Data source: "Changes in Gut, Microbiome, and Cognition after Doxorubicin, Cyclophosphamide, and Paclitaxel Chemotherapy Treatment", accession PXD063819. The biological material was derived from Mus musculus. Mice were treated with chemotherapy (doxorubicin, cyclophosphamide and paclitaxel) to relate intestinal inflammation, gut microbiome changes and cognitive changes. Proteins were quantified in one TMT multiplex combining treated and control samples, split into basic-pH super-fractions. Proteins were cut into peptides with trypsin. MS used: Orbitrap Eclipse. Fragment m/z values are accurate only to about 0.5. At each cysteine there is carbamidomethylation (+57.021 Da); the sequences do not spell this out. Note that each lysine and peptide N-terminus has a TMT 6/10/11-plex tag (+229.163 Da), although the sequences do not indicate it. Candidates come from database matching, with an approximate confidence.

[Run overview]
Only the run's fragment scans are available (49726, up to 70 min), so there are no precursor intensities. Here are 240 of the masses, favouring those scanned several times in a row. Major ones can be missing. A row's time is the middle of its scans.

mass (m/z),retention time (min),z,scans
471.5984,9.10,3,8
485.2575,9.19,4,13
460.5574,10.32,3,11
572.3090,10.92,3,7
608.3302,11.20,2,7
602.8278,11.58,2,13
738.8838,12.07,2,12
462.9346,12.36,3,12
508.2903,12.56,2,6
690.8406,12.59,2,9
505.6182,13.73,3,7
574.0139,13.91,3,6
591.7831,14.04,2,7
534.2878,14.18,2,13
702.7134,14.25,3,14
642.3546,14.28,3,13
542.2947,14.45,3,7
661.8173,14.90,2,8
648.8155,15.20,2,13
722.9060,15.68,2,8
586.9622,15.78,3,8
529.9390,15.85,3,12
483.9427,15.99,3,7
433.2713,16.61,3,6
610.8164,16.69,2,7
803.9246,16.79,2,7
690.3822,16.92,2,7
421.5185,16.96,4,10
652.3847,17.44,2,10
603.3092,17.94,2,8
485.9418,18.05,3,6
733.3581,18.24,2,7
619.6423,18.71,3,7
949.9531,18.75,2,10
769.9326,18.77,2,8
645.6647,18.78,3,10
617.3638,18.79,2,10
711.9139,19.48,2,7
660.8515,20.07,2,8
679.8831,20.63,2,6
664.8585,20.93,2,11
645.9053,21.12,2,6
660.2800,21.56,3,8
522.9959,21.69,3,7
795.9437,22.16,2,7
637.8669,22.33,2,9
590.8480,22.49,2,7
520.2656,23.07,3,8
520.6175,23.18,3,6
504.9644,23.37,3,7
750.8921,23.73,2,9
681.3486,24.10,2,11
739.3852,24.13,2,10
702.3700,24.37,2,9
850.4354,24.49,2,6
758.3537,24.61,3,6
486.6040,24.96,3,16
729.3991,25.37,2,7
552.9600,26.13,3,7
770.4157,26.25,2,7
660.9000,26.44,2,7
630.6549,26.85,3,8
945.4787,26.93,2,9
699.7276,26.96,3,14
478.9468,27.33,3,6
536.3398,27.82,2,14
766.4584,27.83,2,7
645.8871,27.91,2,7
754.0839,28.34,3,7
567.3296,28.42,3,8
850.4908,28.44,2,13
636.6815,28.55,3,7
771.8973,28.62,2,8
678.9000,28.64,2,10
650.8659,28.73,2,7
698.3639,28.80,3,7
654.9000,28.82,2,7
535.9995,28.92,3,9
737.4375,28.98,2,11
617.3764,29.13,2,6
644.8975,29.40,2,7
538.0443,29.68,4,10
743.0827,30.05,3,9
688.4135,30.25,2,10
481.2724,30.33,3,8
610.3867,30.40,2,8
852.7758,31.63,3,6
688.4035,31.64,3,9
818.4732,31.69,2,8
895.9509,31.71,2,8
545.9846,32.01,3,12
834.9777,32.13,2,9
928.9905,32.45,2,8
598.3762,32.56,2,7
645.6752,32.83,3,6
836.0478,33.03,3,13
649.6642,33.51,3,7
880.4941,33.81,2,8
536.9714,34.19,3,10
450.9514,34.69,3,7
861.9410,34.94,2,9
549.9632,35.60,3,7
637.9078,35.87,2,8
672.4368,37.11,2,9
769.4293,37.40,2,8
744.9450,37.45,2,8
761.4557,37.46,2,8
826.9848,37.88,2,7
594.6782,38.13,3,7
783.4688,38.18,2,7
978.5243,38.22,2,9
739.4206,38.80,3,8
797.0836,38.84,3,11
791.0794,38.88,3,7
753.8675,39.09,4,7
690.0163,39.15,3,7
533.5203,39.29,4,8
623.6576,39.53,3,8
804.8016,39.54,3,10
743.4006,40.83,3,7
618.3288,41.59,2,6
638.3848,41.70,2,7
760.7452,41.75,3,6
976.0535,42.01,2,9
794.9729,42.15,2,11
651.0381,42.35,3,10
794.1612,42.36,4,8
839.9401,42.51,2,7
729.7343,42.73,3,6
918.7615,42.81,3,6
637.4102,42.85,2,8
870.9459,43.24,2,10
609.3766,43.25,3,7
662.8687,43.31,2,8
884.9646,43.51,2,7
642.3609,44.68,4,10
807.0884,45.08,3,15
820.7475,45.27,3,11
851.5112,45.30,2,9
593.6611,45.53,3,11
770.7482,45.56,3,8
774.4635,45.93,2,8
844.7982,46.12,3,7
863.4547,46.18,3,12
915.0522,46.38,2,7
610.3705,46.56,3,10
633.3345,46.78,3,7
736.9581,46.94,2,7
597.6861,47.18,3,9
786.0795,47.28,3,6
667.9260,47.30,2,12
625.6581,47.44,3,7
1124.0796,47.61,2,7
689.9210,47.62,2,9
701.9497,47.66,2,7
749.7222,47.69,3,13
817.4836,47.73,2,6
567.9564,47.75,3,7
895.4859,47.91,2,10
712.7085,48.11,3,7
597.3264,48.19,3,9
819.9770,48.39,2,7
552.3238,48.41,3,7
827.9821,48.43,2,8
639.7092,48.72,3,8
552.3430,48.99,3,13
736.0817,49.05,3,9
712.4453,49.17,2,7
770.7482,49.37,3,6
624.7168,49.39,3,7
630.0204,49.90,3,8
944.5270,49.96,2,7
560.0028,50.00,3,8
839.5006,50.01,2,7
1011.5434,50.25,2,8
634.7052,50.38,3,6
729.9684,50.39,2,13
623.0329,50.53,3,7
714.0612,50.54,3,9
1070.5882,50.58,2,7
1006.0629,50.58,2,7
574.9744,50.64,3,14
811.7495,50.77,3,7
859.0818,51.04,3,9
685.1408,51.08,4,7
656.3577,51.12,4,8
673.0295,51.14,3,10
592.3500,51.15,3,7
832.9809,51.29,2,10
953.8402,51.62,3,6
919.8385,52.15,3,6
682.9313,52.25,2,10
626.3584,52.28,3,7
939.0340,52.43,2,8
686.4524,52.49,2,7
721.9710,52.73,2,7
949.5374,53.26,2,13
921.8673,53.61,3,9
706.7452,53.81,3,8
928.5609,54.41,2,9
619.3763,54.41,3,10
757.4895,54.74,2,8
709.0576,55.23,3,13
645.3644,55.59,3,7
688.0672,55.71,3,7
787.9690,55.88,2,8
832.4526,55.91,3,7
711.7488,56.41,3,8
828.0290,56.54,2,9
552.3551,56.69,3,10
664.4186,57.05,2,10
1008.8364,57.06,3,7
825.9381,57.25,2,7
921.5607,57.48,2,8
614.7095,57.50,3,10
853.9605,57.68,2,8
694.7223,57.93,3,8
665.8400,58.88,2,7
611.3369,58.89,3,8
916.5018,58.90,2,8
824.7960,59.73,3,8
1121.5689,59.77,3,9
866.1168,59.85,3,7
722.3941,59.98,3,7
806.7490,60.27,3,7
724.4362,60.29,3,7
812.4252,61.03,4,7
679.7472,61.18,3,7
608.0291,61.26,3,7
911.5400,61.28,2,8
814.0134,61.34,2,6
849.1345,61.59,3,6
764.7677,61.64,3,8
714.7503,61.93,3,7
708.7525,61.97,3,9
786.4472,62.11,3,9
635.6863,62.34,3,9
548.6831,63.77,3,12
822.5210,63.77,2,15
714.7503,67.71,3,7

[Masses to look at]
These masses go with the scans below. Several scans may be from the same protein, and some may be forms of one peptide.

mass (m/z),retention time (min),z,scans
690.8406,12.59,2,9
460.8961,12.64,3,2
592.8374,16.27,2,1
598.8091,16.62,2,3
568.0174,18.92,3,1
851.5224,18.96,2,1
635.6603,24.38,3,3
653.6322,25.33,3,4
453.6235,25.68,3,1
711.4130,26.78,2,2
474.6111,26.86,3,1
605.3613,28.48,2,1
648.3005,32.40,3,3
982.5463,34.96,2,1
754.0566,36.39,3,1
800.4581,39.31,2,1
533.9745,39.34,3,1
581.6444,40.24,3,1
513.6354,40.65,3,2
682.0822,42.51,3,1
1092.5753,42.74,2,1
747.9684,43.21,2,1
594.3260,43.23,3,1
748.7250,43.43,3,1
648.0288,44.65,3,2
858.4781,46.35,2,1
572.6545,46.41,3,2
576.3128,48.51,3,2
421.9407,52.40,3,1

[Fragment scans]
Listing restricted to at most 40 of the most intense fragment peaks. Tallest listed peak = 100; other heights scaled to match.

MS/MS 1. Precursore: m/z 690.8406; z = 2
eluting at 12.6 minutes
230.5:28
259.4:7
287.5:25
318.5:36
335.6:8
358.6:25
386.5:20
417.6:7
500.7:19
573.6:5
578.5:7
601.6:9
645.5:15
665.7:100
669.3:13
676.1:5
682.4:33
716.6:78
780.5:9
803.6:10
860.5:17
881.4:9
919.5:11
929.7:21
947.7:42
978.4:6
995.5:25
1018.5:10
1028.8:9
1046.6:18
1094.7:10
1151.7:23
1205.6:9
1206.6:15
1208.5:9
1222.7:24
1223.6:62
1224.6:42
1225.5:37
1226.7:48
Peak assignments: y2 +CR 335.6, y5 +GSV 578.5, y6 +S 665.7, y7 +D 780.5, y8 +T 881.4, y9 +N 995.5, y10 +V 1094.7, b1 +G 287.5, b2 +V 386.5, b3 +N 500.7, b4 +T 601.6, b5 +D 716.6, b6 +S 803.6, b7 +G 860.5, b8 +S 947.7, b9 +V 1046.6, b10 +C 1206.6, y3-NH3 417.6, y9-NH3 978.4, b8-H2O 929.7, b9-H2O 1028.8, a1 259.4, a2 358.6, a4 573.6
Best match: GVNTDSGSVCR
Match confidence: 99%
Protein: Xaa-Pro dipeptidase (Pepd, Q11136)

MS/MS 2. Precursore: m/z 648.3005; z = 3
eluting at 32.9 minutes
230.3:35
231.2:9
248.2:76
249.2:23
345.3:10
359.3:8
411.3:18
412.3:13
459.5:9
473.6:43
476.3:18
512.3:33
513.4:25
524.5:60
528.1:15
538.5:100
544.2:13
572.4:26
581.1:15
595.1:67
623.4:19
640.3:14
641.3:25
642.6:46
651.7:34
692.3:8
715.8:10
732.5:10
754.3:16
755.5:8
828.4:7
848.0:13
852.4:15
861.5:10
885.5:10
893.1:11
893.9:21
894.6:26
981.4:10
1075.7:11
Peak assignments: y3 +GLR 345.3, y4 +M 476.3, y6 +TD 692.3, y7 +C 852.4, y8 +E 981.4, b4 572.4, b5 +C 732.5, b6 +E 861.5, b13 2+ 828.4, p-H2O 3+ 642.6
Best match: GVSVCETECTDMGLR
Match confidence: 99%
Protein: Mitochondrial amidoxime reducing component 2 (Mtarc2, Q922Q1)

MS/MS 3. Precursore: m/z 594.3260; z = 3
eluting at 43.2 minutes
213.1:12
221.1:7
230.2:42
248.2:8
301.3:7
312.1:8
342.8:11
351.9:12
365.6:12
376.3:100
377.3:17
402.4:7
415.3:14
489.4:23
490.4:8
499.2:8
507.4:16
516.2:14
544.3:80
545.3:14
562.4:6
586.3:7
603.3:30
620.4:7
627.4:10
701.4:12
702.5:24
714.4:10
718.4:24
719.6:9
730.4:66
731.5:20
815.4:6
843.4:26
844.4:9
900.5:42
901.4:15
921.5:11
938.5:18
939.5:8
Peak assignments: y1 +K 376.3, y2 +I 489.4, y3 +N 603.3, y4 +D 718.4, y6 +GY 938.5, b1 +A 301.3, b2 +N 415.3, b3 +E 544.3, b4 +W 730.4, b5 +L 843.4, b6 +G 900.5, y3-NH3 586.3, y4-NH3 701.4, y6-NH3 921.5, a3 516.2, a5 815.4, y1 isotope 377.3, y2 isotope 490.4, b3 isotope 545.3, b4 isotope 731.5, b5 isotope 844.4, b6 isotope 901.4, y6 isotope 939.5
Best match: ANEWLGYDNIK
Match confidence: 99%
Protein: Acidic mammalian chitinase (Chia, Q91XA9)

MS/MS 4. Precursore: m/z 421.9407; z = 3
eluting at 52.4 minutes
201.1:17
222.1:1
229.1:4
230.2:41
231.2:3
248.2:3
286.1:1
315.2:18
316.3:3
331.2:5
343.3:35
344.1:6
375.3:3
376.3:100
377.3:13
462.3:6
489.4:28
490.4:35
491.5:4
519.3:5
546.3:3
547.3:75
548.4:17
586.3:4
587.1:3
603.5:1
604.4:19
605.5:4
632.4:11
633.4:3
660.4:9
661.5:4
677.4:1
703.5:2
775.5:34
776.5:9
Peak assignments: y1 +K 376.3, y2 +I 489.4, y3 +D 604.4, b1 +L 343.3, b2 +F 490.4, b3 +G 547.3, b4 +L 660.4, b5 +D 775.5, a1 315.2, a2 462.3, a3 519.3, a4 632.4, y1 isotope 377.3, b2 isotope 491.5, b3 isotope 548.4, y3 isotope 605.5, b4 isotope 661.5, b5 isotope 776.5
Best match: LFGLDIK
Match confidence: 99%
Protein: Mitochondrial amidoxime reducing component 2 (Mtarc2, Q922Q1) (or a close relative)

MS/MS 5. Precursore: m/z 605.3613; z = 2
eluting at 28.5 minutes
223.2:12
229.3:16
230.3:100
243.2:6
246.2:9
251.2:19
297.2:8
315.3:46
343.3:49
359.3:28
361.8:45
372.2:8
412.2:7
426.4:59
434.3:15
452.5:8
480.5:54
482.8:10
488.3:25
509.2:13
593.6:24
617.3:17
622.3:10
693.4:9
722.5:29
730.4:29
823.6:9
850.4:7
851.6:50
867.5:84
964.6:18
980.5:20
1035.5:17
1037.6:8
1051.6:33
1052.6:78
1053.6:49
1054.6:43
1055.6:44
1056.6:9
Peak assignments: y2 +AR 246.2, y3 +L 359.3, y4 +E 488.3, y5 +E 617.3, y6 +L 730.4, y7 +H 867.5, y7 2+ 434.3, b1 +I 343.3, b2 +H 480.5, b3 +L 593.6, b4 +E 722.5, b4 2+ 361.8, b5 +E 851.6, b5 2+ 426.4, b6 +L 964.6, b6 2+ 482.8, b7 +A 1035.5, y7-NH3 850.4, a1 315.3, a2 452.5, a5 823.6
Best match: IHLEELAR
Match confidence: 99%
Protein: Xaa-Pro dipeptidase (Pepd, Q11136)

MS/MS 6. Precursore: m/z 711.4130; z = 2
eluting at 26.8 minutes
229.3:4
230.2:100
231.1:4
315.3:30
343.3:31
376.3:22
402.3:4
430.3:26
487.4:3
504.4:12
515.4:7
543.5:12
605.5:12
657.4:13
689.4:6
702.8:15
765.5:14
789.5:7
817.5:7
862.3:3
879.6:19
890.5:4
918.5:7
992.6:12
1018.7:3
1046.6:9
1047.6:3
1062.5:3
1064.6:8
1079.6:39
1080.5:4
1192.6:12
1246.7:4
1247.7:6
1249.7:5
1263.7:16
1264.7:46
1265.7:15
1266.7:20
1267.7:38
Peak assignments: y1 +K 376.3, y2 +Q 504.4, y3 +T 605.5, y4 +C 765.5, y5 +N 879.6, y6 +L 992.6, y7 +S 1079.6, b1 +I 343.3, b2 +S 430.3, b3 +L 543.5, b4 +N 657.4, b5 +C 817.5, b6 +T 918.5, b7 +Q 1046.6, y2-NH3 487.4, y7-NH3 1062.5, a1 315.3, a2 402.3, a3 515.4, a5 789.5, a6 890.5, a7 1018.7, p-H2O 2+ 702.8, b7 isotope 1047.6, y7 isotope 1080.5
Best match: ISLNCTQK
Match confidence: 99%
Protein: NIF3-like protein 1 (Nif3l1, Q9EQ80)

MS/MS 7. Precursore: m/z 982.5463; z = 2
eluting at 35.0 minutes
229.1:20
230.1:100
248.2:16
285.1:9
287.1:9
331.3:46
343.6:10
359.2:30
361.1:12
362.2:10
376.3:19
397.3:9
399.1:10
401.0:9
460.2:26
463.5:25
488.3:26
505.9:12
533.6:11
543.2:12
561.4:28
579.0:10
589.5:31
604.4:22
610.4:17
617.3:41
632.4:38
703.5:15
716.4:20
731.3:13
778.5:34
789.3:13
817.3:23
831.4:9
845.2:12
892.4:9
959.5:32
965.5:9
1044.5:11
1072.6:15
Peak assignments: y1 +K 376.3, y3 +FS 610.4, y5 +PA 778.5, y6 +N 892.4, y9 2+ +NNL 617.3, b1 +T 331.3, b2 +E 460.2, b3 +T 561.4, b4 +A 632.4, b5 +V 731.3, b7 +NN 959.5, b8 +L 1072.6, a4 604.4, a5 703.5
Best match: TETAVNNLNPAFSK
Match confidence: 99%
Protein: Copine-2 (Cpne2, P59108)

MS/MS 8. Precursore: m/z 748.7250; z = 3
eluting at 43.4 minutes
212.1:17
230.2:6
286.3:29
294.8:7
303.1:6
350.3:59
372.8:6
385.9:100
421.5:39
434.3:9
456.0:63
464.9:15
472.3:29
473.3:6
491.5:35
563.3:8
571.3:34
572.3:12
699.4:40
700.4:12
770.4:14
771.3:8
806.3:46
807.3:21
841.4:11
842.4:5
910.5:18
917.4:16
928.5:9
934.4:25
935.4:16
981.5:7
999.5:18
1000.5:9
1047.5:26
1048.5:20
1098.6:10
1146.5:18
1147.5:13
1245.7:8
Peak assignments: y2 +QR 303.1, y3 +M 434.3, y4 +E 563.3, y7 +GGE 806.3, y8 +Q 934.4, y9 +L 1047.5, y10 +V 1146.5, y11 +V 1245.7, b3 +NGA 472.3, b4 +V 571.3, b4 2+ 286.3, b5 +Q 699.4, b5 2+ 350.3, b6 +A 770.4, b6 2+ 385.9, b7 +A 841.4, b7 2+ 421.5, b8 +S 928.5, b8 2+ 464.9, b9 +A 999.5, b10 +V 1098.6, y8-NH3 917.4, b8-H2O 910.5, b9-H2O 981.5, b3 isotope 473.3, b4 isotope 572.3, b5 isotope 700.4, b6 isotope 771.3, y7 isotope 807.3, b7 isotope 842.4, y8 isotope 935.4, b9 isotope 1000.5, y9 isotope 1048.5, y10 isotope 1147.5
Best match: NGAVQAASAVVLQGGEEMQR
Match confidence: 99%
Protein: Xaa-Pro dipeptidase (Pepd, Q11136)

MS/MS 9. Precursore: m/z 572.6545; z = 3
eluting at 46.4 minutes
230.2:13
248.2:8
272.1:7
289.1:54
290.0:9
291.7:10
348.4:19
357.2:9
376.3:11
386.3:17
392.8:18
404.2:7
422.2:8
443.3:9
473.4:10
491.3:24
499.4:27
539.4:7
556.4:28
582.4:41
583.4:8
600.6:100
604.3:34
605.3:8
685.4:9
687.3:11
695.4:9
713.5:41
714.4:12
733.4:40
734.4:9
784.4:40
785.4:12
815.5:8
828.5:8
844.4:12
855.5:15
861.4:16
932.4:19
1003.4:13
Peak assignments: y2 +NR 289.1, y3 +D 404.2, y4 +S 491.3, y5 +L 604.3, y6 +E 733.4, y7 +Q 861.4, y8 +A 932.4, y9 +A 1003.4, b2 +GV 386.3, b3 +I 499.4, b5 +TI 713.5, b5 2+ 357.2, b6 +A 784.4, b6 2+ 392.8, b7 +A 855.5, y2-NH3 272.1, y7-NH3 844.4, y7-H2O 2+ 422.2, b4-H2O 582.4, b5-H2O 695.4, a5 685.4, b4 or y11-H2O 2+ 600.6, b4-H2O isotope 583.4, y5 isotope 605.3, y6 isotope 734.4, b6 isotope 785.4
Best match: GVITIAAQELSDNR
Match confidence: 99%
Protein: Copine-2 (Cpne2, P59108)

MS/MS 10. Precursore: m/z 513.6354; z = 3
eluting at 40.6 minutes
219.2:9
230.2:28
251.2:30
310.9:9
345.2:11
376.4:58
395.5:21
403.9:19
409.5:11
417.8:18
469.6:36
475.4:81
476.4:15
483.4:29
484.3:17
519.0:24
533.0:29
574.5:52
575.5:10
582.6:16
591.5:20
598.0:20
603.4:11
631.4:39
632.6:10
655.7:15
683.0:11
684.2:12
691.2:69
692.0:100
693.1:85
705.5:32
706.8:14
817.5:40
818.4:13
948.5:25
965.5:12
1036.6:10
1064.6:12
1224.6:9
Peak assignments: y1 +K 376.4, y2 +V 475.4, y3 +V 574.5, y4 +M 705.5, y7 2+ +RFW 598.0, b1 +D 345.2, b2 2+ +R 251.2, b4 2+ +FW 417.8, b5 +M 965.5, b6 +V 1064.6, b6 2+ 533.0, b7 2+ +V 582.6, b3-NH3 631.4, b5 2+ or b2-H2O 483.4, y2 isotope 476.4, y3 isotope 575.5, b3-NH3 isotope 632.6
Best match: DRFWMVVK
Match confidence: 99%
Protein: Mitochondrial amidoxime reducing component 2 (Mtarc2, Q922Q1)

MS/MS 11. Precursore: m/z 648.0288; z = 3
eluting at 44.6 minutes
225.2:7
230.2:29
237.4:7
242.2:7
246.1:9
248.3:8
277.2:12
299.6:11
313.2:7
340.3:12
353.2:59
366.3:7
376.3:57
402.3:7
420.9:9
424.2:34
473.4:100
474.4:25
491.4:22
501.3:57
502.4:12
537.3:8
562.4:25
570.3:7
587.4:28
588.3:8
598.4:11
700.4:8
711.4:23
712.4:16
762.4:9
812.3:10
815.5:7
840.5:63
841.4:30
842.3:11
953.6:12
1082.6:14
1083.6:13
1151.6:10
Peak assignments: y1 +K 376.3, y2 +P 473.4, y2 2+ 237.4, y3 +N 587.4, y4 +I 700.4, b2 +DG 402.3, b3 +V 501.3, b4 +P 598.4, b5 +L 711.4, b6 +E 840.5, b6 2+ 420.9, b7 +I 953.6, b8 +E 1082.6, y11-NH3 2+ or y11-H2O 2+ 762.4, y2 isotope 474.4, b3 isotope 502.4, y3 isotope 588.3, b6 isotope 841.4
Best match: DGVPLEIECINPK
Match confidence: 99%
Protein: Copine-2 (Cpne2, P59108)

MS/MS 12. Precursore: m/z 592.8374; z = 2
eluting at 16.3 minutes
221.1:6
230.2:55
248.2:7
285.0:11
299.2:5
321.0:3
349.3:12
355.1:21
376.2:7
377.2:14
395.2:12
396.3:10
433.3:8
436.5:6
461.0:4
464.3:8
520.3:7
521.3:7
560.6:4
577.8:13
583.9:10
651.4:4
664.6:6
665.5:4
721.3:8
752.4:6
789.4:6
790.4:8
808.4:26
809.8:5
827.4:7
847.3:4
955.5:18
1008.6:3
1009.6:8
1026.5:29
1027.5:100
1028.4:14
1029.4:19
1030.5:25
Peak assignments: y1 +K 376.2, y2 +G 433.3, y3 +S 520.3, y6 +GSG 721.3, y7 +S 808.4, b1 +F 377.2, b2 +S 464.3, b3 +G 521.3, b6 +SGS 752.4, y7-H2O 790.4, a1 349.3, p-H2O 2+ 583.9
Best match: FSGSGSGK
Match confidence: 99%
Protein: ScFv 6H8 protein (scFv 6H8, Q7TQM2)

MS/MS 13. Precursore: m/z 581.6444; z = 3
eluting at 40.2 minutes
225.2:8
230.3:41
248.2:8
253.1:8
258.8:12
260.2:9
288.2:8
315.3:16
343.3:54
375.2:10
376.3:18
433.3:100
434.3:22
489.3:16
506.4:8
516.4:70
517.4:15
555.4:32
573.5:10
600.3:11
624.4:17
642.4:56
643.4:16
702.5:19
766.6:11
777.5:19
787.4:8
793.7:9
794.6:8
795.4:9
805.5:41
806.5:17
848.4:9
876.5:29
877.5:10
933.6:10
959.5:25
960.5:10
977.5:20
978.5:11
Peak assignments: y1 +K 376.3, y2 +G 433.3, y4 +WM[Oxidation] 766.6, b1 +L 343.3, b3 +PD 555.4, b4 +S 642.4, b5 +Y 805.5, b6 +A 876.5, b7 +T 977.5, b7 2+ 489.3, b4-H2O 624.4, b5-H2O 787.4, b8-H2O 2+ 573.5, a1 315.3, b4 isotope 643.4, b5 isotope 806.5, b6 isotope 877.5, b7 isotope 978.5
Best match: LPDSYATWM[Oxidation]GK
Match confidence: 99%
Protein: Xaa-Pro dipeptidase (Pepd, Q11136)

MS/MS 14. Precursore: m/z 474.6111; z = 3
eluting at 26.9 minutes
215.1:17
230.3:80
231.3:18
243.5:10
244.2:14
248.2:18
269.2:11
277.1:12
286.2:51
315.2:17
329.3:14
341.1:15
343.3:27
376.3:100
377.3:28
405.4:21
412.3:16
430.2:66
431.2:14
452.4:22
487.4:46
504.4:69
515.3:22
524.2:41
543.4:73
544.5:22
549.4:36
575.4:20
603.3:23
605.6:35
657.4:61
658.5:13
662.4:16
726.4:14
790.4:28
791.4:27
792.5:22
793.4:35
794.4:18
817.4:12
The same neutral mass as scan 6, in a different charge state and at about the same time. The peaks in common include that scan's b1, b2, b3, b4, b5, y1, y2 and y3.
Peak assignments: y1 +K 376.3, y2 +Q 504.4, y3 +T 605.6, b1 +I 343.3, b2 +S 430.2, b3 +L 543.4, b4 +N 657.4, b4 2+ 329.3, b5 +C 817.4, b7 2+ +TQ 524.2, b2-H2O 412.3, y1 isotope 377.3, b2 isotope 431.2, b3 isotope 544.5, b4 isotope 658.5
Best match: ISLNCTQK
Match confidence: 99%
Protein: NIF3-like protein 1 (Nif3l1, Q9EQ80)

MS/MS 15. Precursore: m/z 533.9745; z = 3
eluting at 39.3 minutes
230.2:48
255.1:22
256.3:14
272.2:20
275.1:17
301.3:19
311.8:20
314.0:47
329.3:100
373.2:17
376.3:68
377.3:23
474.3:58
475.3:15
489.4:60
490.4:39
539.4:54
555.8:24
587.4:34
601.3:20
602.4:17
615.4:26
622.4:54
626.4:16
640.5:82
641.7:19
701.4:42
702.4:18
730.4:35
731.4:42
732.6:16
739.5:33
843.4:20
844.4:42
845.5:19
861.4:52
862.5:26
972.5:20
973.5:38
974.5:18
Peak assignments: y2 +PR 272.2, y3 +T 373.2, y4 +T 474.3, y5 +L 587.4, y6 +N 701.4, y7 +C 861.4, b1 +V 329.3, b3 +PI 539.4, b4 +T 640.5, b5 +V 739.5, y2-NH3 255.1, y7-H2O 843.4, b4-H2O 622.4, a1 301.3, y4 isotope 475.3, y6 isotope 702.4, y7 isotope 862.5
Best match: VPITVCNLTTPR
Match confidence: 99%
Protein: Ear6 protein (Ear6, Q923L7)

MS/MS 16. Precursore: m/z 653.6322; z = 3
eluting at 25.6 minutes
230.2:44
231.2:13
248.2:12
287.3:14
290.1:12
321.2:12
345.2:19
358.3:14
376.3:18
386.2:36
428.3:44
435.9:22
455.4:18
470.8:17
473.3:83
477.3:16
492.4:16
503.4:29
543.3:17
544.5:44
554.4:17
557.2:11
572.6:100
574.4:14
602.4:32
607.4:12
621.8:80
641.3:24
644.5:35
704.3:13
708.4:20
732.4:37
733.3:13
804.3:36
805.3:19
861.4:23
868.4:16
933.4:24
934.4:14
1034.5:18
Relative to scan 2, the neutral mass is about 16.00 Da heavier. Shared peaks include that scan's b5, b6 and y3. Shifted by that mass: scan 2's y4 to 492.4, y6 to 708.4, y7 to 868.4.
Peak assignments: y3 +GLR 345.2, y4 +M[Oxidation] 492.4, y5 +D 607.4, y6 +T 708.4, y7 +C 868.4, b1 +G 287.3, b2 +V 386.2, b3 +S 473.3, b5 +VC 732.4, b6 +E 861.4, b3-H2O 455.4, b4-H2O 554.4, a2 358.3, b5 isotope 733.3
Best match: GVSVCETECTDM[Oxidation]GLR
Match confidence: 99%
Protein: Mitochondrial amidoxime reducing component 2 (Mtarc2, Q922Q1)

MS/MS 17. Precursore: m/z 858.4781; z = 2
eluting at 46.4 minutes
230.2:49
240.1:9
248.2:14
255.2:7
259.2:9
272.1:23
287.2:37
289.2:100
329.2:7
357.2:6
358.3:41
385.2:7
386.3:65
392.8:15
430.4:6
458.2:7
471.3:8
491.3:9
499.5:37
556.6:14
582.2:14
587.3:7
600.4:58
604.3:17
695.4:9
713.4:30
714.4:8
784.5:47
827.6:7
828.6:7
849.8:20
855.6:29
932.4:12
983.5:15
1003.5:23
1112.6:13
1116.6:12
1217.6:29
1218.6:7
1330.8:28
Same neutral mass as scan 9, at another charge and at about the same time. The peaks in common include scan 9's b5, b6, b7, y2, y4, y5, y8 and y9.
Peak assignments: y2 +NR 289.2, y4 +SD 491.3, y5 +L 604.3, y8 +AQE 932.4, y9 +A 1003.5, y10 +I 1116.6, y11 +T 1217.6, y12 +I 1330.8, b1 +G 287.2, b2 +V 386.3, b3 +I 499.5, b4 +T 600.4, b5 +I 713.4, b6 +A 784.5, b7 +A 855.6, b8 +Q 983.5, b9 +E 1112.6, y2-NH3 272.1, y5-NH3 587.3, b5-H2O 695.4, a1 259.2, a2 358.3, a3 471.3, a7 827.6, p-H2O 2+ 849.8, b5 isotope 714.4, y11 isotope 1218.6
Best match: GVITIAAQELSDNR
Match confidence: 99%
Protein: Copine-2 (Cpne2, P59108)

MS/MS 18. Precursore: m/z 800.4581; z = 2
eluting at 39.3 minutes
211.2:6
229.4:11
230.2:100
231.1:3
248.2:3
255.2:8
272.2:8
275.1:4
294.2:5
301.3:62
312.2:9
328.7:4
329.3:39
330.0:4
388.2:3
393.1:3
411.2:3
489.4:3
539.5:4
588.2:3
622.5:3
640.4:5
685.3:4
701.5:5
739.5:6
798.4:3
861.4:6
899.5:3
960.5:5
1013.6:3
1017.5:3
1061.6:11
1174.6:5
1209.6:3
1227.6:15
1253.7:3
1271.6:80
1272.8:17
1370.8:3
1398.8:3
Same neutral mass as scan 15, at another charge and at about the same time. The peaks in common include that scan's b1, b3, b4, b5, y2, y6 and y7.
Peak assignments: y2 +PR 272.2, y6 701.5, y7 +C 861.4, y8 +V 960.5, y9 +T 1061.6, y10 +I 1174.6, y11 +P 1271.6, b1 +V 329.3, b3 +PI 539.5, b4 +T 640.4, b5 +V 739.5, b6 +C 899.5, b7 +N 1013.6, b9 +LT 1227.6, y2-NH3 255.2, y11-H2O 1253.7, b4-H2O 622.5, b9-H2O 1209.6, a1 301.3, y11 isotope 1272.8
Best match: VPITVCNLTTPR
Match confidence: 99%
Protein: Ear6 protein (Ear6, Q923L7)

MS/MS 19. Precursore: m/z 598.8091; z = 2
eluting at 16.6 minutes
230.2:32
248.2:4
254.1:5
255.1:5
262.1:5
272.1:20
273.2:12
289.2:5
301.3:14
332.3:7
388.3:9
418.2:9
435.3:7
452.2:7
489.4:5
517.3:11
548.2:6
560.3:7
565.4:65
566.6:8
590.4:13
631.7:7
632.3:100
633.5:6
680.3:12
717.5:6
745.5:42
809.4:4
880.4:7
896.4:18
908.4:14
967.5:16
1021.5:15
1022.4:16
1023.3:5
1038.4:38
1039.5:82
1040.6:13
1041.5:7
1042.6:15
Peak assignments: y2 +NR 289.2, y3 +Y 452.2, y4 +I 565.4, y5 +D 680.3, y6 +E 809.4, y7 +S 896.4, b1 +A 301.3, b2 +S 388.3, b3 +E 517.3, b4 +D 632.3, b5 +I 745.5, b6 +Y 908.4, b7 +N 1022.4, y2-NH3 272.1, y3-NH3 435.3, y4-NH3 548.2, a3 489.4, a5 717.5, y4 isotope 566.6, b4 isotope 633.5, b7 isotope 1023.3
Best match: ASEDIYNR
Match confidence: 99%
Protein: ScFv 6H8 protein (scFv 6H8, Q7TQM2)

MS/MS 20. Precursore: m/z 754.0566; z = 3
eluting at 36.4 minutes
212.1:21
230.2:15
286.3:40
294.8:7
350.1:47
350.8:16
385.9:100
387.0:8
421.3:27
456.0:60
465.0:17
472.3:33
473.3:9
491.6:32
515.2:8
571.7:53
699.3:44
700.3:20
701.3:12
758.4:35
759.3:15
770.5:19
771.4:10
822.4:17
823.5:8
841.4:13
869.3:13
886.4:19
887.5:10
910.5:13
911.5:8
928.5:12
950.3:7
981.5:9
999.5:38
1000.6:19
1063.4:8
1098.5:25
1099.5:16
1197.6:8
Relative to scan 8, the neutral mass is about 15.99 Da heavier. Recurring here: that scan's b6, b6 2+, b7, b7 2+, b8, b8 2+, b9 and b10. Shifted by that mass: scan 8's y7 to 822.4, y8 to 950.3, y9 to 1063.4.
Peak assignments: y7 822.4, y8 +Q 950.3, y9 +L 1063.4, b3 +NGA 472.3, b4 2+ +V 286.3, b5 +Q 699.3, b6 +A 770.5, b6 2+ 385.9, b7 +A 841.4, b7 2+ 421.3, b8 +S 928.5, b8 2+ 465.0, b9 +A 999.5, b10 +V 1098.5, b11 +V 1197.6, b8-H2O 910.5, b9-H2O 981.5, y17-NH3 2+ or y17-H2O 2+ 886.4, b3 isotope 473.3, b5 isotope 700.3, b6 isotope 771.4, b9 isotope 1000.6, b10 isotope 1099.5
Best match: NGAVQAASAVVLQGGEEM[Oxidation]QR
Match confidence: 99%
Protein: Xaa-Pro dipeptidase (Pepd, Q11136)

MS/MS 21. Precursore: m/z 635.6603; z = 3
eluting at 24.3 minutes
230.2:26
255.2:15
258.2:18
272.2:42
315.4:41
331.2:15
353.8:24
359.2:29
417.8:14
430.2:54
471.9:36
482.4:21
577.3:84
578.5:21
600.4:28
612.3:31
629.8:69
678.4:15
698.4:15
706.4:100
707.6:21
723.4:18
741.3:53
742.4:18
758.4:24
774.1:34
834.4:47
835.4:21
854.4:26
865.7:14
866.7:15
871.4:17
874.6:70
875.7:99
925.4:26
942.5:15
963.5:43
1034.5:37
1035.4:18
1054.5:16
Peak assignments: y2 +PR 272.2, y6 758.4, y7 +I 871.4, y8 +A 942.5, y8 2+ 471.9, y10 2+ +QE 600.4, y13 2+ +AFE 774.1, b1 +E 359.2, b2 +A 430.2, b3 +F 577.3, b4 +E 706.4, b4 2+ 353.8, b5 +Q 834.4, b5 2+ 417.8, b6 +E 963.5, b6 2+ 482.4, b7 +A 1034.5, y2-NH3 255.2, y5-NH3 612.3, y6-NH3 741.3, y7-NH3 854.4, y8-NH3 925.4, y9-NH3 1054.5, a1 331.2, a4 678.4, b3 isotope 578.5, b4 isotope 707.6, y6-NH3 isotope 742.4, b5 isotope 835.4, b7 isotope 1035.4
Best match: EAFEQEAIESNRPR
Match confidence: 99%
Protein: Acidic mammalian chitinase (Chia, Q91XA9)

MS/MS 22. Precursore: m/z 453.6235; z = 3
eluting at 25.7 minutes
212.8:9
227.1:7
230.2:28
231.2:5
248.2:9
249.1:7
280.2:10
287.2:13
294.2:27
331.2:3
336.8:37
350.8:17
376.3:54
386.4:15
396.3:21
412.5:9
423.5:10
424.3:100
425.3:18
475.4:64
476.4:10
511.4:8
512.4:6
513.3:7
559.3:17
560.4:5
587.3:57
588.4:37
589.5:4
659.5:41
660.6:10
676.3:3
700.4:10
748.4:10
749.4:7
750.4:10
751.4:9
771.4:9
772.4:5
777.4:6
Peak assignments: y1 +K 376.3, y2 +V 475.4, y3 +I 588.4, y4 +A 659.5, b1 +G 287.2, b2 +H 424.3, b2 2+ 212.8, b3 +Y 587.3, b3 2+ 294.2, b4 +I 700.4, b4 2+ 350.8, b5 +A 771.4, b5 2+ 386.4, a2 396.3, a3 559.3, b2 isotope 425.3, y2 isotope 476.4, y3 isotope 589.5, y4 isotope 660.6
Best match: GHYIAIVK
Match confidence: 99%
Protein: Ubiquitin carboxyl-terminal hydrolase 12 (Usp12, Q9D9M2)

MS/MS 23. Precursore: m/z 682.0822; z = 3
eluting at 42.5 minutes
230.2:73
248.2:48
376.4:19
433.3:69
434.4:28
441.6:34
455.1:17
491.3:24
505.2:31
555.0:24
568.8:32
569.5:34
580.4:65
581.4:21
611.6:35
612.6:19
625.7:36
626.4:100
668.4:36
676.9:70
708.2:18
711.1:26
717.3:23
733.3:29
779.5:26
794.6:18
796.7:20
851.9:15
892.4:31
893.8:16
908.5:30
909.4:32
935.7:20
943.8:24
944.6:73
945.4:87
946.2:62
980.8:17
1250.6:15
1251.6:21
Peak assignments: y1 +K 376.4, y2 +G 433.3, y3 +F 580.4, y5 +IT 794.6, y6 +N 908.5, y13 2+ 851.9, b6 909.4, b7 2+ +V 505.2, b9 +QN 1250.6, b9 2+ 625.7, b11 2+ +IT 733.3, b5-NH3 779.5, b8 2+ or y8 2+ 568.8, y2 isotope 434.4, y3 isotope 581.4
Best match: LERPAIVQNITFGK
Match confidence: 99%
Protein: Muskelin (Mkln1, O89050)

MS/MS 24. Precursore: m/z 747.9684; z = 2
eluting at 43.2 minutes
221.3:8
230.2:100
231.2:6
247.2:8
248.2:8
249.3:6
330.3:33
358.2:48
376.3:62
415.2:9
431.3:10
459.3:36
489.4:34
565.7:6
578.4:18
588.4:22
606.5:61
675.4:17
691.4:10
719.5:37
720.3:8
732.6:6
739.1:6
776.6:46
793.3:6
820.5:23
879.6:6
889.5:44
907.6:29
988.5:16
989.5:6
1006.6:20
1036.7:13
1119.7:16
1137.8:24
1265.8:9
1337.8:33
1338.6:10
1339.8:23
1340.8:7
Peak assignments: y1 +K 376.3, y2 +I 489.4, y3 +V 588.4, y4 +S 675.4, y5 +T 776.6, y6 +I 889.5, y7 +F 1036.7, y8 +T 1137.8, b1 +Q 358.2, b2 +T 459.3, b3 +F 606.5, b4 +I 719.5, b5 +T 820.5, b6 +S 907.6, b7 +V 1006.6, b8 +I 1119.7, b7-H2O 988.5, a1 330.3, a2 431.3, a3 578.4, a4 691.4, a6 879.6, p-H2O 2+ 739.1, b4 isotope 720.3
Best match: QTFITSVIK
Match confidence: 99%
Protein: Acidic mammalian chitinase (Chia, Q91XA9)

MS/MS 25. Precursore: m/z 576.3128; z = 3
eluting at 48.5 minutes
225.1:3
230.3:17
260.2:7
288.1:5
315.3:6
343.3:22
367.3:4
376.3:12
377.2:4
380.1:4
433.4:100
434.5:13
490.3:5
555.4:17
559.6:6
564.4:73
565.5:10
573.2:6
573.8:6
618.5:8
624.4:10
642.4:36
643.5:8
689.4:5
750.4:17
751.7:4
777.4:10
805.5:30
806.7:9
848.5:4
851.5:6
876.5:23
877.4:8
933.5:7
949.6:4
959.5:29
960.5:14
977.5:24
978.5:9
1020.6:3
Relative to scan 13, the neutral mass is about 15.99 Da lighter. The peaks in common include that scan's b1, b3, b4, b5, b6, b7, y1 and y2. Shifted by that mass: that scan's y4 to 750.4.
Peak assignments: y1 +K 376.3, y2 +G 433.4, y3 +M 564.4, y4 +W 750.4, y5 +T 851.5, b1 +L 343.3, b3 +PD 555.4, b4 +S 642.4, b5 +Y 805.5, b6 +A 876.5, b7 +T 977.5, b4-H2O 624.4, b7-H2O 959.5, a1 315.3, y1 isotope 377.2, y2 isotope 434.5, y3 isotope 565.5, b4 isotope 643.5, b6 isotope 877.4, b7-H2O isotope 960.5, b7 isotope 978.5
Best match: LPDSYATWMGK
Match confidence: 99%
Protein: Xaa-Pro dipeptidase (Pepd, Q11136)

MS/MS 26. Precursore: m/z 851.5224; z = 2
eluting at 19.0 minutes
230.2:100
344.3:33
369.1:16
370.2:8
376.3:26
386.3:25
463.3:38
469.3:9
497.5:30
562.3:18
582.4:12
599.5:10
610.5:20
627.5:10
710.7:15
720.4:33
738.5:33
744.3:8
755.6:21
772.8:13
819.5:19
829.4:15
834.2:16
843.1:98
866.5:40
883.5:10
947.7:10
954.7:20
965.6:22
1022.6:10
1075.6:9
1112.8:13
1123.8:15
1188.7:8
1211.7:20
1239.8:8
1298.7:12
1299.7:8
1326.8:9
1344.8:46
Peak assignments: y1 +K 376.3, y2 +S 463.3, y3 +V 562.3, y5 +GT 720.4, y6 +V 819.5, y7 +Q 947.7, y8 +Q 1075.6, y9 +L 1188.7, b1 +R 386.3, b3 +QL 627.5, b4 +Q 755.6, b5 +Q 883.5, b9 1239.8, b10 +S 1326.8, b2-NH3 497.5, b3-NH3 610.5, b4-NH3 738.5, b5-NH3 866.5, b6-NH3 965.6, b7-NH3 1022.6, b8-NH3 1123.8, a3 599.5, a6 954.7, a9 1211.7, y10-H2O or a10 1298.7
Best match: RQLQQVGTVSK
Match confidence: 99%
Protein: Mitochondrial amidoxime reducing component 2 (Mtarc2, Q922Q1)

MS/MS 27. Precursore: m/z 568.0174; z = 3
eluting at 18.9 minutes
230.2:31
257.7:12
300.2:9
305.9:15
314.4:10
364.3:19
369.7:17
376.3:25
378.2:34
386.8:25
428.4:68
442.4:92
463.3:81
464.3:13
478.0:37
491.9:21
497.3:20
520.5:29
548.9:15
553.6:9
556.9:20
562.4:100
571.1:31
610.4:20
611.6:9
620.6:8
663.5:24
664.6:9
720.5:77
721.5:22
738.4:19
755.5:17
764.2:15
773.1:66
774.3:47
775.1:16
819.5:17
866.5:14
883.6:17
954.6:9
Same neutral mass as scan 26, in a different charge state and at about the same time. The peaks in common include that scan's b4, b5, y1, y2, y3, y5 and y6.
Peak assignments: y1 +K 376.3, y2 +S 463.3, y3 +V 562.4, y4 +T 663.5, y5 +G 720.5, y6 +V 819.5, b2 2+ +RQ 257.7, b3 2+ +L 314.4, b4 +Q 755.5, b4 2+ 378.2, b5 +Q 883.6, b5 2+ 442.4, b6 2+ +V 491.9, b7 2+ +G 520.5, b8 2+ +T 571.1, b9 2+ +V 620.6, b2-NH3 497.3, b3-NH3 610.4, b4-NH3 738.4, b5-NH3 866.5, y2 isotope 464.3, b3-NH3 isotope 611.6, y4 isotope 664.6, y5 isotope 721.5
Best match: RQLQQVGTVSK
Match confidence: 99%
Protein: Mitochondrial amidoxime reducing component 2 (Mtarc2, Q922Q1)

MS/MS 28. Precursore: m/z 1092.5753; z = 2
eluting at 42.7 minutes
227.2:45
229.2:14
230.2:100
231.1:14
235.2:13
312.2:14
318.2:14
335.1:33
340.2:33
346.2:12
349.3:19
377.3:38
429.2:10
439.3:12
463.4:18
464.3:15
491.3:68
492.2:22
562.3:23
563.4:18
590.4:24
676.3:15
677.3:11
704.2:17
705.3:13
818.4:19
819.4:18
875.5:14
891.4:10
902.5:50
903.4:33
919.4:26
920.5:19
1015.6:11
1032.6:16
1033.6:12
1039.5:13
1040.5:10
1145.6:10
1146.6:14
Peak assignments: y2 +CR 335.1, y5 +IVE 676.3, y7 +PE 902.5, y8 +H 1039.5, b1 +F 377.3, b2 +N 491.3, b3 +V 590.4, b5 +NN 818.4, b6 +T 919.4, b7 +I 1032.6, b8 +L 1145.6, y2-NH3 318.2, b7-NH3 1015.6, a1 349.3, a2 463.4, a3 562.3, a6 891.4, b2 isotope 492.2, y7 isotope 903.4, b6 isotope 920.5, b7 isotope 1033.6, y8 isotope 1040.5
Best match: FNVNNTILHPEIVECR
Match confidence: 99%
Protein: Xaa-Pro dipeptidase (Pepd, Q11136)

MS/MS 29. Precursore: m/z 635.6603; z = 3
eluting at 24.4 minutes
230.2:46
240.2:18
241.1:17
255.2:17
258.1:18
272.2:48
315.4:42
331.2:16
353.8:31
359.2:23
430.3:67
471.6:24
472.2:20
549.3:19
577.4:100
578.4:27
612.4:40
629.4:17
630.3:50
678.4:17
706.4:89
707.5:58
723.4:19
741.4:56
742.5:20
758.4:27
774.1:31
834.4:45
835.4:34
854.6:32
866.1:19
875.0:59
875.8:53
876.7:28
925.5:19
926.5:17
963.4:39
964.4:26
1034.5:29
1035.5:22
The same precursor as scan 21 and at about the same time. Recurring here: scan 21's b4, b5, b6, b7, y2, y6, y8 2+ and y13 2+.
Peak assignments: y2 +PR 272.2, y5 +SNR 629.4, y6 +E 758.4, y8 2+ +AI 471.6, y13 2+ 774.1, b1 +E 359.2, b2 +A 430.3, b3 +F 577.4, b4 +E 706.4, b5 +Q 834.4, b6 +E 963.4, b7 +A 1034.5, b13 2+ 866.1, y2-NH3 255.2, y6-NH3 741.4, y8-NH3 925.5, a1 331.2, a3 549.3, a4 678.4, b3 isotope 578.4, y6-NH3 isotope 742.5, b6 isotope 964.4, b7 isotope 1035.5
Best match: EAFEQEAIESNRPR
Match confidence: 99%
Protein: Acidic mammalian chitinase (Chia, Q91XA9)

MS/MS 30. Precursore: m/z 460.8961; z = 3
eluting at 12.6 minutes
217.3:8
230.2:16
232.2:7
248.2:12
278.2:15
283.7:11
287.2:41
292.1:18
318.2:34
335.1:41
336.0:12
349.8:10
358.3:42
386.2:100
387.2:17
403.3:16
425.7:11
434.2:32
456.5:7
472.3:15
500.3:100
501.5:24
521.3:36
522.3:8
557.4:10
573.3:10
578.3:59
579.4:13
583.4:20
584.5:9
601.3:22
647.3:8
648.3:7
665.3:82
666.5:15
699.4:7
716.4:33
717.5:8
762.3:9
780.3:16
The same neutral mass as scan 1, at another charge and at about the same time. The peaks in common include scan 1's b2, b3, b4, b5, y2, y5, y6 and y7.
Peak assignments: y2 +CR 335.1, y3 +V 434.2, y4 +S 521.3, y5 +G 578.3, y6 +S 665.3, y7 +D 780.3, b1 +G 287.2, b2 +V 386.2, b3 +N 500.3, b4 +T 601.3, b5 +D 716.4, y2-NH3 318.2, y6-H2O 647.3, b4-H2O 583.4, b5-NH3 699.4, b5-H2O 2+ 349.8, a2 358.3, a3 472.3, b2 isotope 387.2, b3 isotope 501.5, y4 isotope 522.3, y5 isotope 579.4, b4-H2O isotope 584.5, y6 isotope 666.5, b5 isotope 717.5
Best match: GVNTDSGSVCR
Match confidence: 99%
Protein: Xaa-Pro dipeptidase (Pepd, Q11136)

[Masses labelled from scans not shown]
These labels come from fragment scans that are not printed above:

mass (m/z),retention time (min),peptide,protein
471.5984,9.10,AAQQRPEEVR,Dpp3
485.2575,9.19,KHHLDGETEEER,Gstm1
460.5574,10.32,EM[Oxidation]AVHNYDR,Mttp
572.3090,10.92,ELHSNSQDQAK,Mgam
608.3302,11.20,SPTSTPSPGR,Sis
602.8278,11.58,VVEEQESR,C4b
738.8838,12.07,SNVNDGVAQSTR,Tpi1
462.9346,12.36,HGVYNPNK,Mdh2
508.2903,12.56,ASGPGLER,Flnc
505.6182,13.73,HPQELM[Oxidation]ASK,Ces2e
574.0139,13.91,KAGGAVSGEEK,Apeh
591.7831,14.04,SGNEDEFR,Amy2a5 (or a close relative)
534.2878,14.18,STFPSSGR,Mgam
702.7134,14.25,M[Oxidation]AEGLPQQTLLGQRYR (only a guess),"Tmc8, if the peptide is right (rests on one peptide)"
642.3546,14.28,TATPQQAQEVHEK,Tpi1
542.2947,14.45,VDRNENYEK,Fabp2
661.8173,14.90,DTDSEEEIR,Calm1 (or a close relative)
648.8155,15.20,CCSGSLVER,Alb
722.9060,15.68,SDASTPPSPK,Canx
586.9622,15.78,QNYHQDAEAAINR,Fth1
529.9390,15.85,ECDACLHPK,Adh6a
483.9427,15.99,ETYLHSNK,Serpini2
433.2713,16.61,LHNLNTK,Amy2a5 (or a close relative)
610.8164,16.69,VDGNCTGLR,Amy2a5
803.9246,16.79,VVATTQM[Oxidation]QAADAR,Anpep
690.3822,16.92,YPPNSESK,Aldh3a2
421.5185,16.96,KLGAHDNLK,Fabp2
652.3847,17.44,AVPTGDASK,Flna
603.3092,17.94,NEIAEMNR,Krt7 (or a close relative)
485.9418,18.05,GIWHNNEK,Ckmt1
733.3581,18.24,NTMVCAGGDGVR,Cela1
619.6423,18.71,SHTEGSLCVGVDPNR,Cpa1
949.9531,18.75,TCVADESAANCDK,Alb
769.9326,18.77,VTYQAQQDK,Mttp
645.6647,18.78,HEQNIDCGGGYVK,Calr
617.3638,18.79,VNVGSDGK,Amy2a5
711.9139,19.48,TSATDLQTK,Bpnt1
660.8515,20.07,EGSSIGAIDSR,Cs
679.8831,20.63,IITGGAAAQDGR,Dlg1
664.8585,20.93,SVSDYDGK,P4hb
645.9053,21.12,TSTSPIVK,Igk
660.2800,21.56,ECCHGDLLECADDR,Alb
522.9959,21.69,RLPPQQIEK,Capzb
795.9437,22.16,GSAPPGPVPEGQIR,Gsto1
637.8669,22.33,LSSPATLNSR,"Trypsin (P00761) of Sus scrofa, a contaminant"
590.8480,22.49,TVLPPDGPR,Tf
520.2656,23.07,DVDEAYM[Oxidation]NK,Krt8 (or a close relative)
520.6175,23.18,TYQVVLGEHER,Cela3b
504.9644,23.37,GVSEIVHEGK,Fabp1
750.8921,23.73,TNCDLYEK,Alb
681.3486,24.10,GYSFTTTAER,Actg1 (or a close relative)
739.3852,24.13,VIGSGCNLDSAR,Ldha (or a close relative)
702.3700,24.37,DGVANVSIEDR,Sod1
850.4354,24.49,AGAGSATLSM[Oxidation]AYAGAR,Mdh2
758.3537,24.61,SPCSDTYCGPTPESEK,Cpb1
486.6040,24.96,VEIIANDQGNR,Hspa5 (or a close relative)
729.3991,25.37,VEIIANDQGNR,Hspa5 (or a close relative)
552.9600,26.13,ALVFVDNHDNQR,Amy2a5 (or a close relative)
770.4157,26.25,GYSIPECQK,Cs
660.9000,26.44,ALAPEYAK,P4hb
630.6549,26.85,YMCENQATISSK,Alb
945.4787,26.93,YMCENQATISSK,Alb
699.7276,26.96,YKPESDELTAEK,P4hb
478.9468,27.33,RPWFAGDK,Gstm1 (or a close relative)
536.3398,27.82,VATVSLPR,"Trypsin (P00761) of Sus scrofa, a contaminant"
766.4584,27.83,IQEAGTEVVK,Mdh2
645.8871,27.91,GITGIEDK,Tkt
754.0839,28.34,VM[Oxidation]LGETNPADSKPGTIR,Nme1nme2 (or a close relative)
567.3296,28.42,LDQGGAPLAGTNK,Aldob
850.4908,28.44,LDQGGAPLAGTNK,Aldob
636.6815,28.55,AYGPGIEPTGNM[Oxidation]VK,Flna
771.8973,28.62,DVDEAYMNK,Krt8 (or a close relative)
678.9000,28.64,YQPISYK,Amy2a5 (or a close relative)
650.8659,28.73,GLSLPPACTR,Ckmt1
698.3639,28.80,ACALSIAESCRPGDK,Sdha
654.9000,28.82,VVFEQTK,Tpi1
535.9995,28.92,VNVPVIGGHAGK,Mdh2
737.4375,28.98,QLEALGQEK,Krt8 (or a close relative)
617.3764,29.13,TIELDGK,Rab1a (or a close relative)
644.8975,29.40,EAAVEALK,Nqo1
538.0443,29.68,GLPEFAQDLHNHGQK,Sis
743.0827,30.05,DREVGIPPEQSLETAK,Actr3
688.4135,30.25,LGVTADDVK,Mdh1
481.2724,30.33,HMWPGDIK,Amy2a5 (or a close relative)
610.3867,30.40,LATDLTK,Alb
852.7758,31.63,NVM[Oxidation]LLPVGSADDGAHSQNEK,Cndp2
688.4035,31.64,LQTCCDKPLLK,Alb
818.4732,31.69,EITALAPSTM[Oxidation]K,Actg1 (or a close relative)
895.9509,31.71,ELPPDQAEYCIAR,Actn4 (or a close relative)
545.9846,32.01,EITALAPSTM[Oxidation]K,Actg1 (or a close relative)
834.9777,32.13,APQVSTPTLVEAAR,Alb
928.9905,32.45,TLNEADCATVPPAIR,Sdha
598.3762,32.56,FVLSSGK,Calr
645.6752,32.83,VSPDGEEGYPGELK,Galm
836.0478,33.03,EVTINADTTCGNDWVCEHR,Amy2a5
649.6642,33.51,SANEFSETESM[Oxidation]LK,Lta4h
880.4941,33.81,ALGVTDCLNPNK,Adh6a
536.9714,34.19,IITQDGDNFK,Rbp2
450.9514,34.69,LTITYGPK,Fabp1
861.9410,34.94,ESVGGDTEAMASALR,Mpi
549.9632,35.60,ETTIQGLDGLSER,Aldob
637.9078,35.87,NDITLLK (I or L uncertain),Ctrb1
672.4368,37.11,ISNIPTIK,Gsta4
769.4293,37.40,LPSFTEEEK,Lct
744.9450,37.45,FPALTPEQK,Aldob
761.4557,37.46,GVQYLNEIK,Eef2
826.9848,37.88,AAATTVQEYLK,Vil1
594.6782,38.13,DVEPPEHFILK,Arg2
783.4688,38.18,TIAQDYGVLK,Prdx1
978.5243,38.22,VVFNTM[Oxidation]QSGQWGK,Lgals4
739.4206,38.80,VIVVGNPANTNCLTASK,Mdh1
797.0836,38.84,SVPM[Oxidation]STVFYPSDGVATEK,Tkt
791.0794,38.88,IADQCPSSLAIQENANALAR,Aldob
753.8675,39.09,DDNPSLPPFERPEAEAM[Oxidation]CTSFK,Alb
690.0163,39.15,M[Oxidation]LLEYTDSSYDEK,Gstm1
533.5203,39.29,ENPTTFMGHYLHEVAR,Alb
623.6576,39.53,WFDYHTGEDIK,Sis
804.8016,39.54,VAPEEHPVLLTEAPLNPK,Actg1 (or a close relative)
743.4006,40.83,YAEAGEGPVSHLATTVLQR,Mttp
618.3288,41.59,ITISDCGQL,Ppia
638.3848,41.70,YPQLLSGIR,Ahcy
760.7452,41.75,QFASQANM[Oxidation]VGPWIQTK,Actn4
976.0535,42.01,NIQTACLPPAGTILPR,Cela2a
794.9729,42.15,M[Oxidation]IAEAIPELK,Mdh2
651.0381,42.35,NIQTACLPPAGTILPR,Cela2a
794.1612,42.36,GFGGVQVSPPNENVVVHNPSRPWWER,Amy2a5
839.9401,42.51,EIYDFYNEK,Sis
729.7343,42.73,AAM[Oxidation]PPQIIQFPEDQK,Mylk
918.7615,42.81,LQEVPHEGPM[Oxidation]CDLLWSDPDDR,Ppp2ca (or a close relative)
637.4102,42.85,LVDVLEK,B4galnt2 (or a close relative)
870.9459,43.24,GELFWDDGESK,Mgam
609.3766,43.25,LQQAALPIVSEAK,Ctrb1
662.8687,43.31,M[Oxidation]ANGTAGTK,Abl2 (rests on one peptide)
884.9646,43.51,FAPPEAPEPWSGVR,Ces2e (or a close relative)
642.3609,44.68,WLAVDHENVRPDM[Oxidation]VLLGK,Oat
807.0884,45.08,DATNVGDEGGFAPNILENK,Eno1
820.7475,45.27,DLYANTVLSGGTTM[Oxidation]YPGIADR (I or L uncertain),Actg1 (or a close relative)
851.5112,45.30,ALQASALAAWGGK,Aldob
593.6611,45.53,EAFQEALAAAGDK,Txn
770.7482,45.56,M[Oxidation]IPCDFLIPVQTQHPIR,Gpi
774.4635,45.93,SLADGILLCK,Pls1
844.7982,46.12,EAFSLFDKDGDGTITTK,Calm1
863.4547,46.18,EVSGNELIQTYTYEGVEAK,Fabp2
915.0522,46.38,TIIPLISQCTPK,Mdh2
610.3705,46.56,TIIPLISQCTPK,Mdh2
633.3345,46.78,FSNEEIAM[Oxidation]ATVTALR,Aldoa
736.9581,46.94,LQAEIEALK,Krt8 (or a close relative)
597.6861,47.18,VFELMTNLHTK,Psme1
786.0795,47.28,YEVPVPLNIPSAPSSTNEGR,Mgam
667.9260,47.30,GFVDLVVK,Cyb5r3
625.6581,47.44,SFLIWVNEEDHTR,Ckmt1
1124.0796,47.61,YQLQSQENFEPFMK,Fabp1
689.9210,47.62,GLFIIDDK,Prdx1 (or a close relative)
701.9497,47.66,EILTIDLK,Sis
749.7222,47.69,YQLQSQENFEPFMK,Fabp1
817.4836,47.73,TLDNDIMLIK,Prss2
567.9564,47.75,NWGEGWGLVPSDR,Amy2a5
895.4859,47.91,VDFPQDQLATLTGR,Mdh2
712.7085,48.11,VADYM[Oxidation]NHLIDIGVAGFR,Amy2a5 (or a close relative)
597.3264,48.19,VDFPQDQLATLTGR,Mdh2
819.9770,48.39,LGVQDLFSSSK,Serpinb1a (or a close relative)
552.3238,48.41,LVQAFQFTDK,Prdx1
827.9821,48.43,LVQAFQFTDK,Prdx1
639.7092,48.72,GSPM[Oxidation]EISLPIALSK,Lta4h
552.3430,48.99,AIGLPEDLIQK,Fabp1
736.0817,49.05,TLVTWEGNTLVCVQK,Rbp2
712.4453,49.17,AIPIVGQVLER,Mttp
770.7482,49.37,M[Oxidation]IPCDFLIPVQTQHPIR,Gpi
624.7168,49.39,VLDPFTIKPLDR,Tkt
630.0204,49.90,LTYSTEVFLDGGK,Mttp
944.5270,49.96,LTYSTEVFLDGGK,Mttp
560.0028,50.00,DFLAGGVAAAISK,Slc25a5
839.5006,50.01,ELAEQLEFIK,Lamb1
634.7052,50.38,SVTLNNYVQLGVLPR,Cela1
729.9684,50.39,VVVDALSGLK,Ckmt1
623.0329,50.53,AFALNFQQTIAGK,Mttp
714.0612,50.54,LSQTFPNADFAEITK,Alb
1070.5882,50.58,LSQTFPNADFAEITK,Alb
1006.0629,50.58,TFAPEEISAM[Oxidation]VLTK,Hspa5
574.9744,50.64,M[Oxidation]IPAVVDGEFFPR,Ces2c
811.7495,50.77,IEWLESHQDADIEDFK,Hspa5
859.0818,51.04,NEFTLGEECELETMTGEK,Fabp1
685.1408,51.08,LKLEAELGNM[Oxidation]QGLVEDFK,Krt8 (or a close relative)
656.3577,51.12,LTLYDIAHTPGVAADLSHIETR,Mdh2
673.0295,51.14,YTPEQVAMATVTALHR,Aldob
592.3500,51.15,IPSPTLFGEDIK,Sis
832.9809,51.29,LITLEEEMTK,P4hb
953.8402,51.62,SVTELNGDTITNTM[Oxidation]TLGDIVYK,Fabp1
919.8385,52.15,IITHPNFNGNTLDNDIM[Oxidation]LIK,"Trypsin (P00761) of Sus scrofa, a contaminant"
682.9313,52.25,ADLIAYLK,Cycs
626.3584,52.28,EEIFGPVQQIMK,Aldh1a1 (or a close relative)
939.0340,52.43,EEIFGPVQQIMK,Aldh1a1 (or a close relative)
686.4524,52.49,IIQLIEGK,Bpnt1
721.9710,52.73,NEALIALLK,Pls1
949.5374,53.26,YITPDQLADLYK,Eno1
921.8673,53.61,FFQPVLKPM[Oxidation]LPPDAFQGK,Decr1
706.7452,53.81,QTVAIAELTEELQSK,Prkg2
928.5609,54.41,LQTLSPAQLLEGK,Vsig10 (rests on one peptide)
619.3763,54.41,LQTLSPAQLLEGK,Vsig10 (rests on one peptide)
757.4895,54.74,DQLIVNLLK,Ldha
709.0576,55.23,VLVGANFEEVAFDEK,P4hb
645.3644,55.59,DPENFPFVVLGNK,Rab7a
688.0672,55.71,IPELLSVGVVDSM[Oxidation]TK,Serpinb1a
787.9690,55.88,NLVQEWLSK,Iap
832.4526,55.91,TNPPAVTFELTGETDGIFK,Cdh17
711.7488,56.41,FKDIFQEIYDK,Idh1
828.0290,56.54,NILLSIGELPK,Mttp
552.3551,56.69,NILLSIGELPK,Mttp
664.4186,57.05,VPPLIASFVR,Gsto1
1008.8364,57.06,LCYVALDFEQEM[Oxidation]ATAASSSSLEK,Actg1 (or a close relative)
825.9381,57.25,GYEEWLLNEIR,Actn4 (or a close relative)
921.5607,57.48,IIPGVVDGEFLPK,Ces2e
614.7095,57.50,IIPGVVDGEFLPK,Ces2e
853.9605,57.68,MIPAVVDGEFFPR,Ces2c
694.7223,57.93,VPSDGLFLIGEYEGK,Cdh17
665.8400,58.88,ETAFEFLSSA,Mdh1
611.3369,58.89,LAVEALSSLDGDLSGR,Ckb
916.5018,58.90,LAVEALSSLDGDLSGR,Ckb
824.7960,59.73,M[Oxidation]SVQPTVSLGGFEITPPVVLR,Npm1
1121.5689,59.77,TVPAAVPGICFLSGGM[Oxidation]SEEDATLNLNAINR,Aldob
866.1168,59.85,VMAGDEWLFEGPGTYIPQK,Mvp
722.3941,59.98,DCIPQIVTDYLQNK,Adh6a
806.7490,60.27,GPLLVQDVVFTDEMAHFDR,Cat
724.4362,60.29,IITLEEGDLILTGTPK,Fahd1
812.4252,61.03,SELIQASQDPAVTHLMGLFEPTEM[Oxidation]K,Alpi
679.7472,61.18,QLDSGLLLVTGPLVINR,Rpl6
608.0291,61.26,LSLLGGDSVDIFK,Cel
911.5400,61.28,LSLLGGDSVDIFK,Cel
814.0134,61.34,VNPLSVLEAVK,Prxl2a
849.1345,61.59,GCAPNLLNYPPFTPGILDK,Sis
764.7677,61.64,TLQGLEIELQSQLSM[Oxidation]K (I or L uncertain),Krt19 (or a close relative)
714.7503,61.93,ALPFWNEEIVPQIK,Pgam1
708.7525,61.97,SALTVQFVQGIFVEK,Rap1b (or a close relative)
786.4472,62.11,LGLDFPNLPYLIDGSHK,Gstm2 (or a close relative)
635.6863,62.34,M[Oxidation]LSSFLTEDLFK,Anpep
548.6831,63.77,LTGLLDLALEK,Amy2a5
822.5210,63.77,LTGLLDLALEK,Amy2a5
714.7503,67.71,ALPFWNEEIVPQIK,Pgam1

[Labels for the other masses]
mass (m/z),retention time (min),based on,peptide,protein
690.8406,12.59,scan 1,GVNTDSGSVCR,Pepd
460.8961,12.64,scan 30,GVNTDSGSVCR,Pepd
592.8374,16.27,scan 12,FSGSGSGK,scFv 6H8
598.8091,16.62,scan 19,ASEDIYNR,scFv 6H8
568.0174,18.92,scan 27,RQLQQVGTVSK,Mtarc2
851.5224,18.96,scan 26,RQLQQVGTVSK,Mtarc2
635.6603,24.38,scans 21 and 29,EAFEQEAIESNRPR,Chia
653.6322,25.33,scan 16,GVSVCETECTDM[Oxidation]GLR,Mtarc2
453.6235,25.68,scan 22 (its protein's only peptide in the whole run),GHYIAIVK,Usp12 (rests on one peptide)
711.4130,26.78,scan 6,ISLNCTQK,Nif3l1
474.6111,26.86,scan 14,ISLNCTQK,Nif3l1
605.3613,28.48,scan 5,IHLEELAR,Pepd
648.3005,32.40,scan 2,GVSVCETECTDMGLR,Mtarc2
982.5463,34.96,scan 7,TETAVNNLNPAFSK,Cpne2
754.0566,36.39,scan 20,NGAVQAASAVVLQGGEEM[Oxidation]QR,Pepd
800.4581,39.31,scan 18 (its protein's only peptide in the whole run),VPITVCNLTTPR,Ear6 (rests on one peptide)
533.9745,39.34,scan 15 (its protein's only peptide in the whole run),VPITVCNLTTPR,Ear6 (rests on one peptide)
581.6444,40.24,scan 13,LPDSYATWM[Oxidation]GK,Pepd
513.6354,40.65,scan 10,DRFWMVVK,Mtarc2
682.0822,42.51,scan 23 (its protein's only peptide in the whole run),LERPAIVQNITFGK,Mkln1 (rests on one peptide)
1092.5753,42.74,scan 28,FNVNNTILHPEIVECR,Pepd
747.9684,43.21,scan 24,QTFITSVIK,Chia
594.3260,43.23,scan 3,ANEWLGYDNIK,Chia
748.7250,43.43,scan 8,NGAVQAASAVVLQGGEEMQR,Pepd
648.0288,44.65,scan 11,DGVPLEIECINPK,Cpne2
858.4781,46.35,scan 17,GVITIAAQELSDNR,Cpne2
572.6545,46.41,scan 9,GVITIAAQELSDNR,Cpne2
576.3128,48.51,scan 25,LPDSYATWMGK,Pepd
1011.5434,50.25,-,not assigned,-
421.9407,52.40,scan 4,LFGLDIK,Mtarc2 (or a close relative)

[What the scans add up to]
- Scans 1, 5, 8, 13, 20, 25, 28 and 30: 5 peptides of Xaa-Pro dipeptidase (Pepd, Q11136). These scans cover residues 37-56, 100-110, 149-159, 169-184 and 336-343 of its 493 residues.
- Scans 2, 4, 10, 16, 26 and 27: 4 peptides of Mitochondrial amidoxime reducing component 2 (Mtarc2, Q922Q1). These scans cover residues 49-59, 70-84, 90-97 and 150-156 of its 338 residues. 1 of the peptides could also come from a close relative.
- Scans 3, 21, 24 and 29: 3 peptides of Acidic mammalian chitinase (Chia, Q91XA9). These scans cover residues 117-125, 164-177 and 330-340 of its 473 residues.
- Scans 7, 9, 11 and 17: 3 peptides of Copine-2 (Cpne2, P59108). These scans cover residues 64-77, 142-155 and 257-269 of its 548 residues.
- Scans 12 and 19: 2 peptides of ScFv 6H8 protein (scFv 6H8, Q7TQM2). These scans cover residues 156-163 and 193-200 of its 243 residues.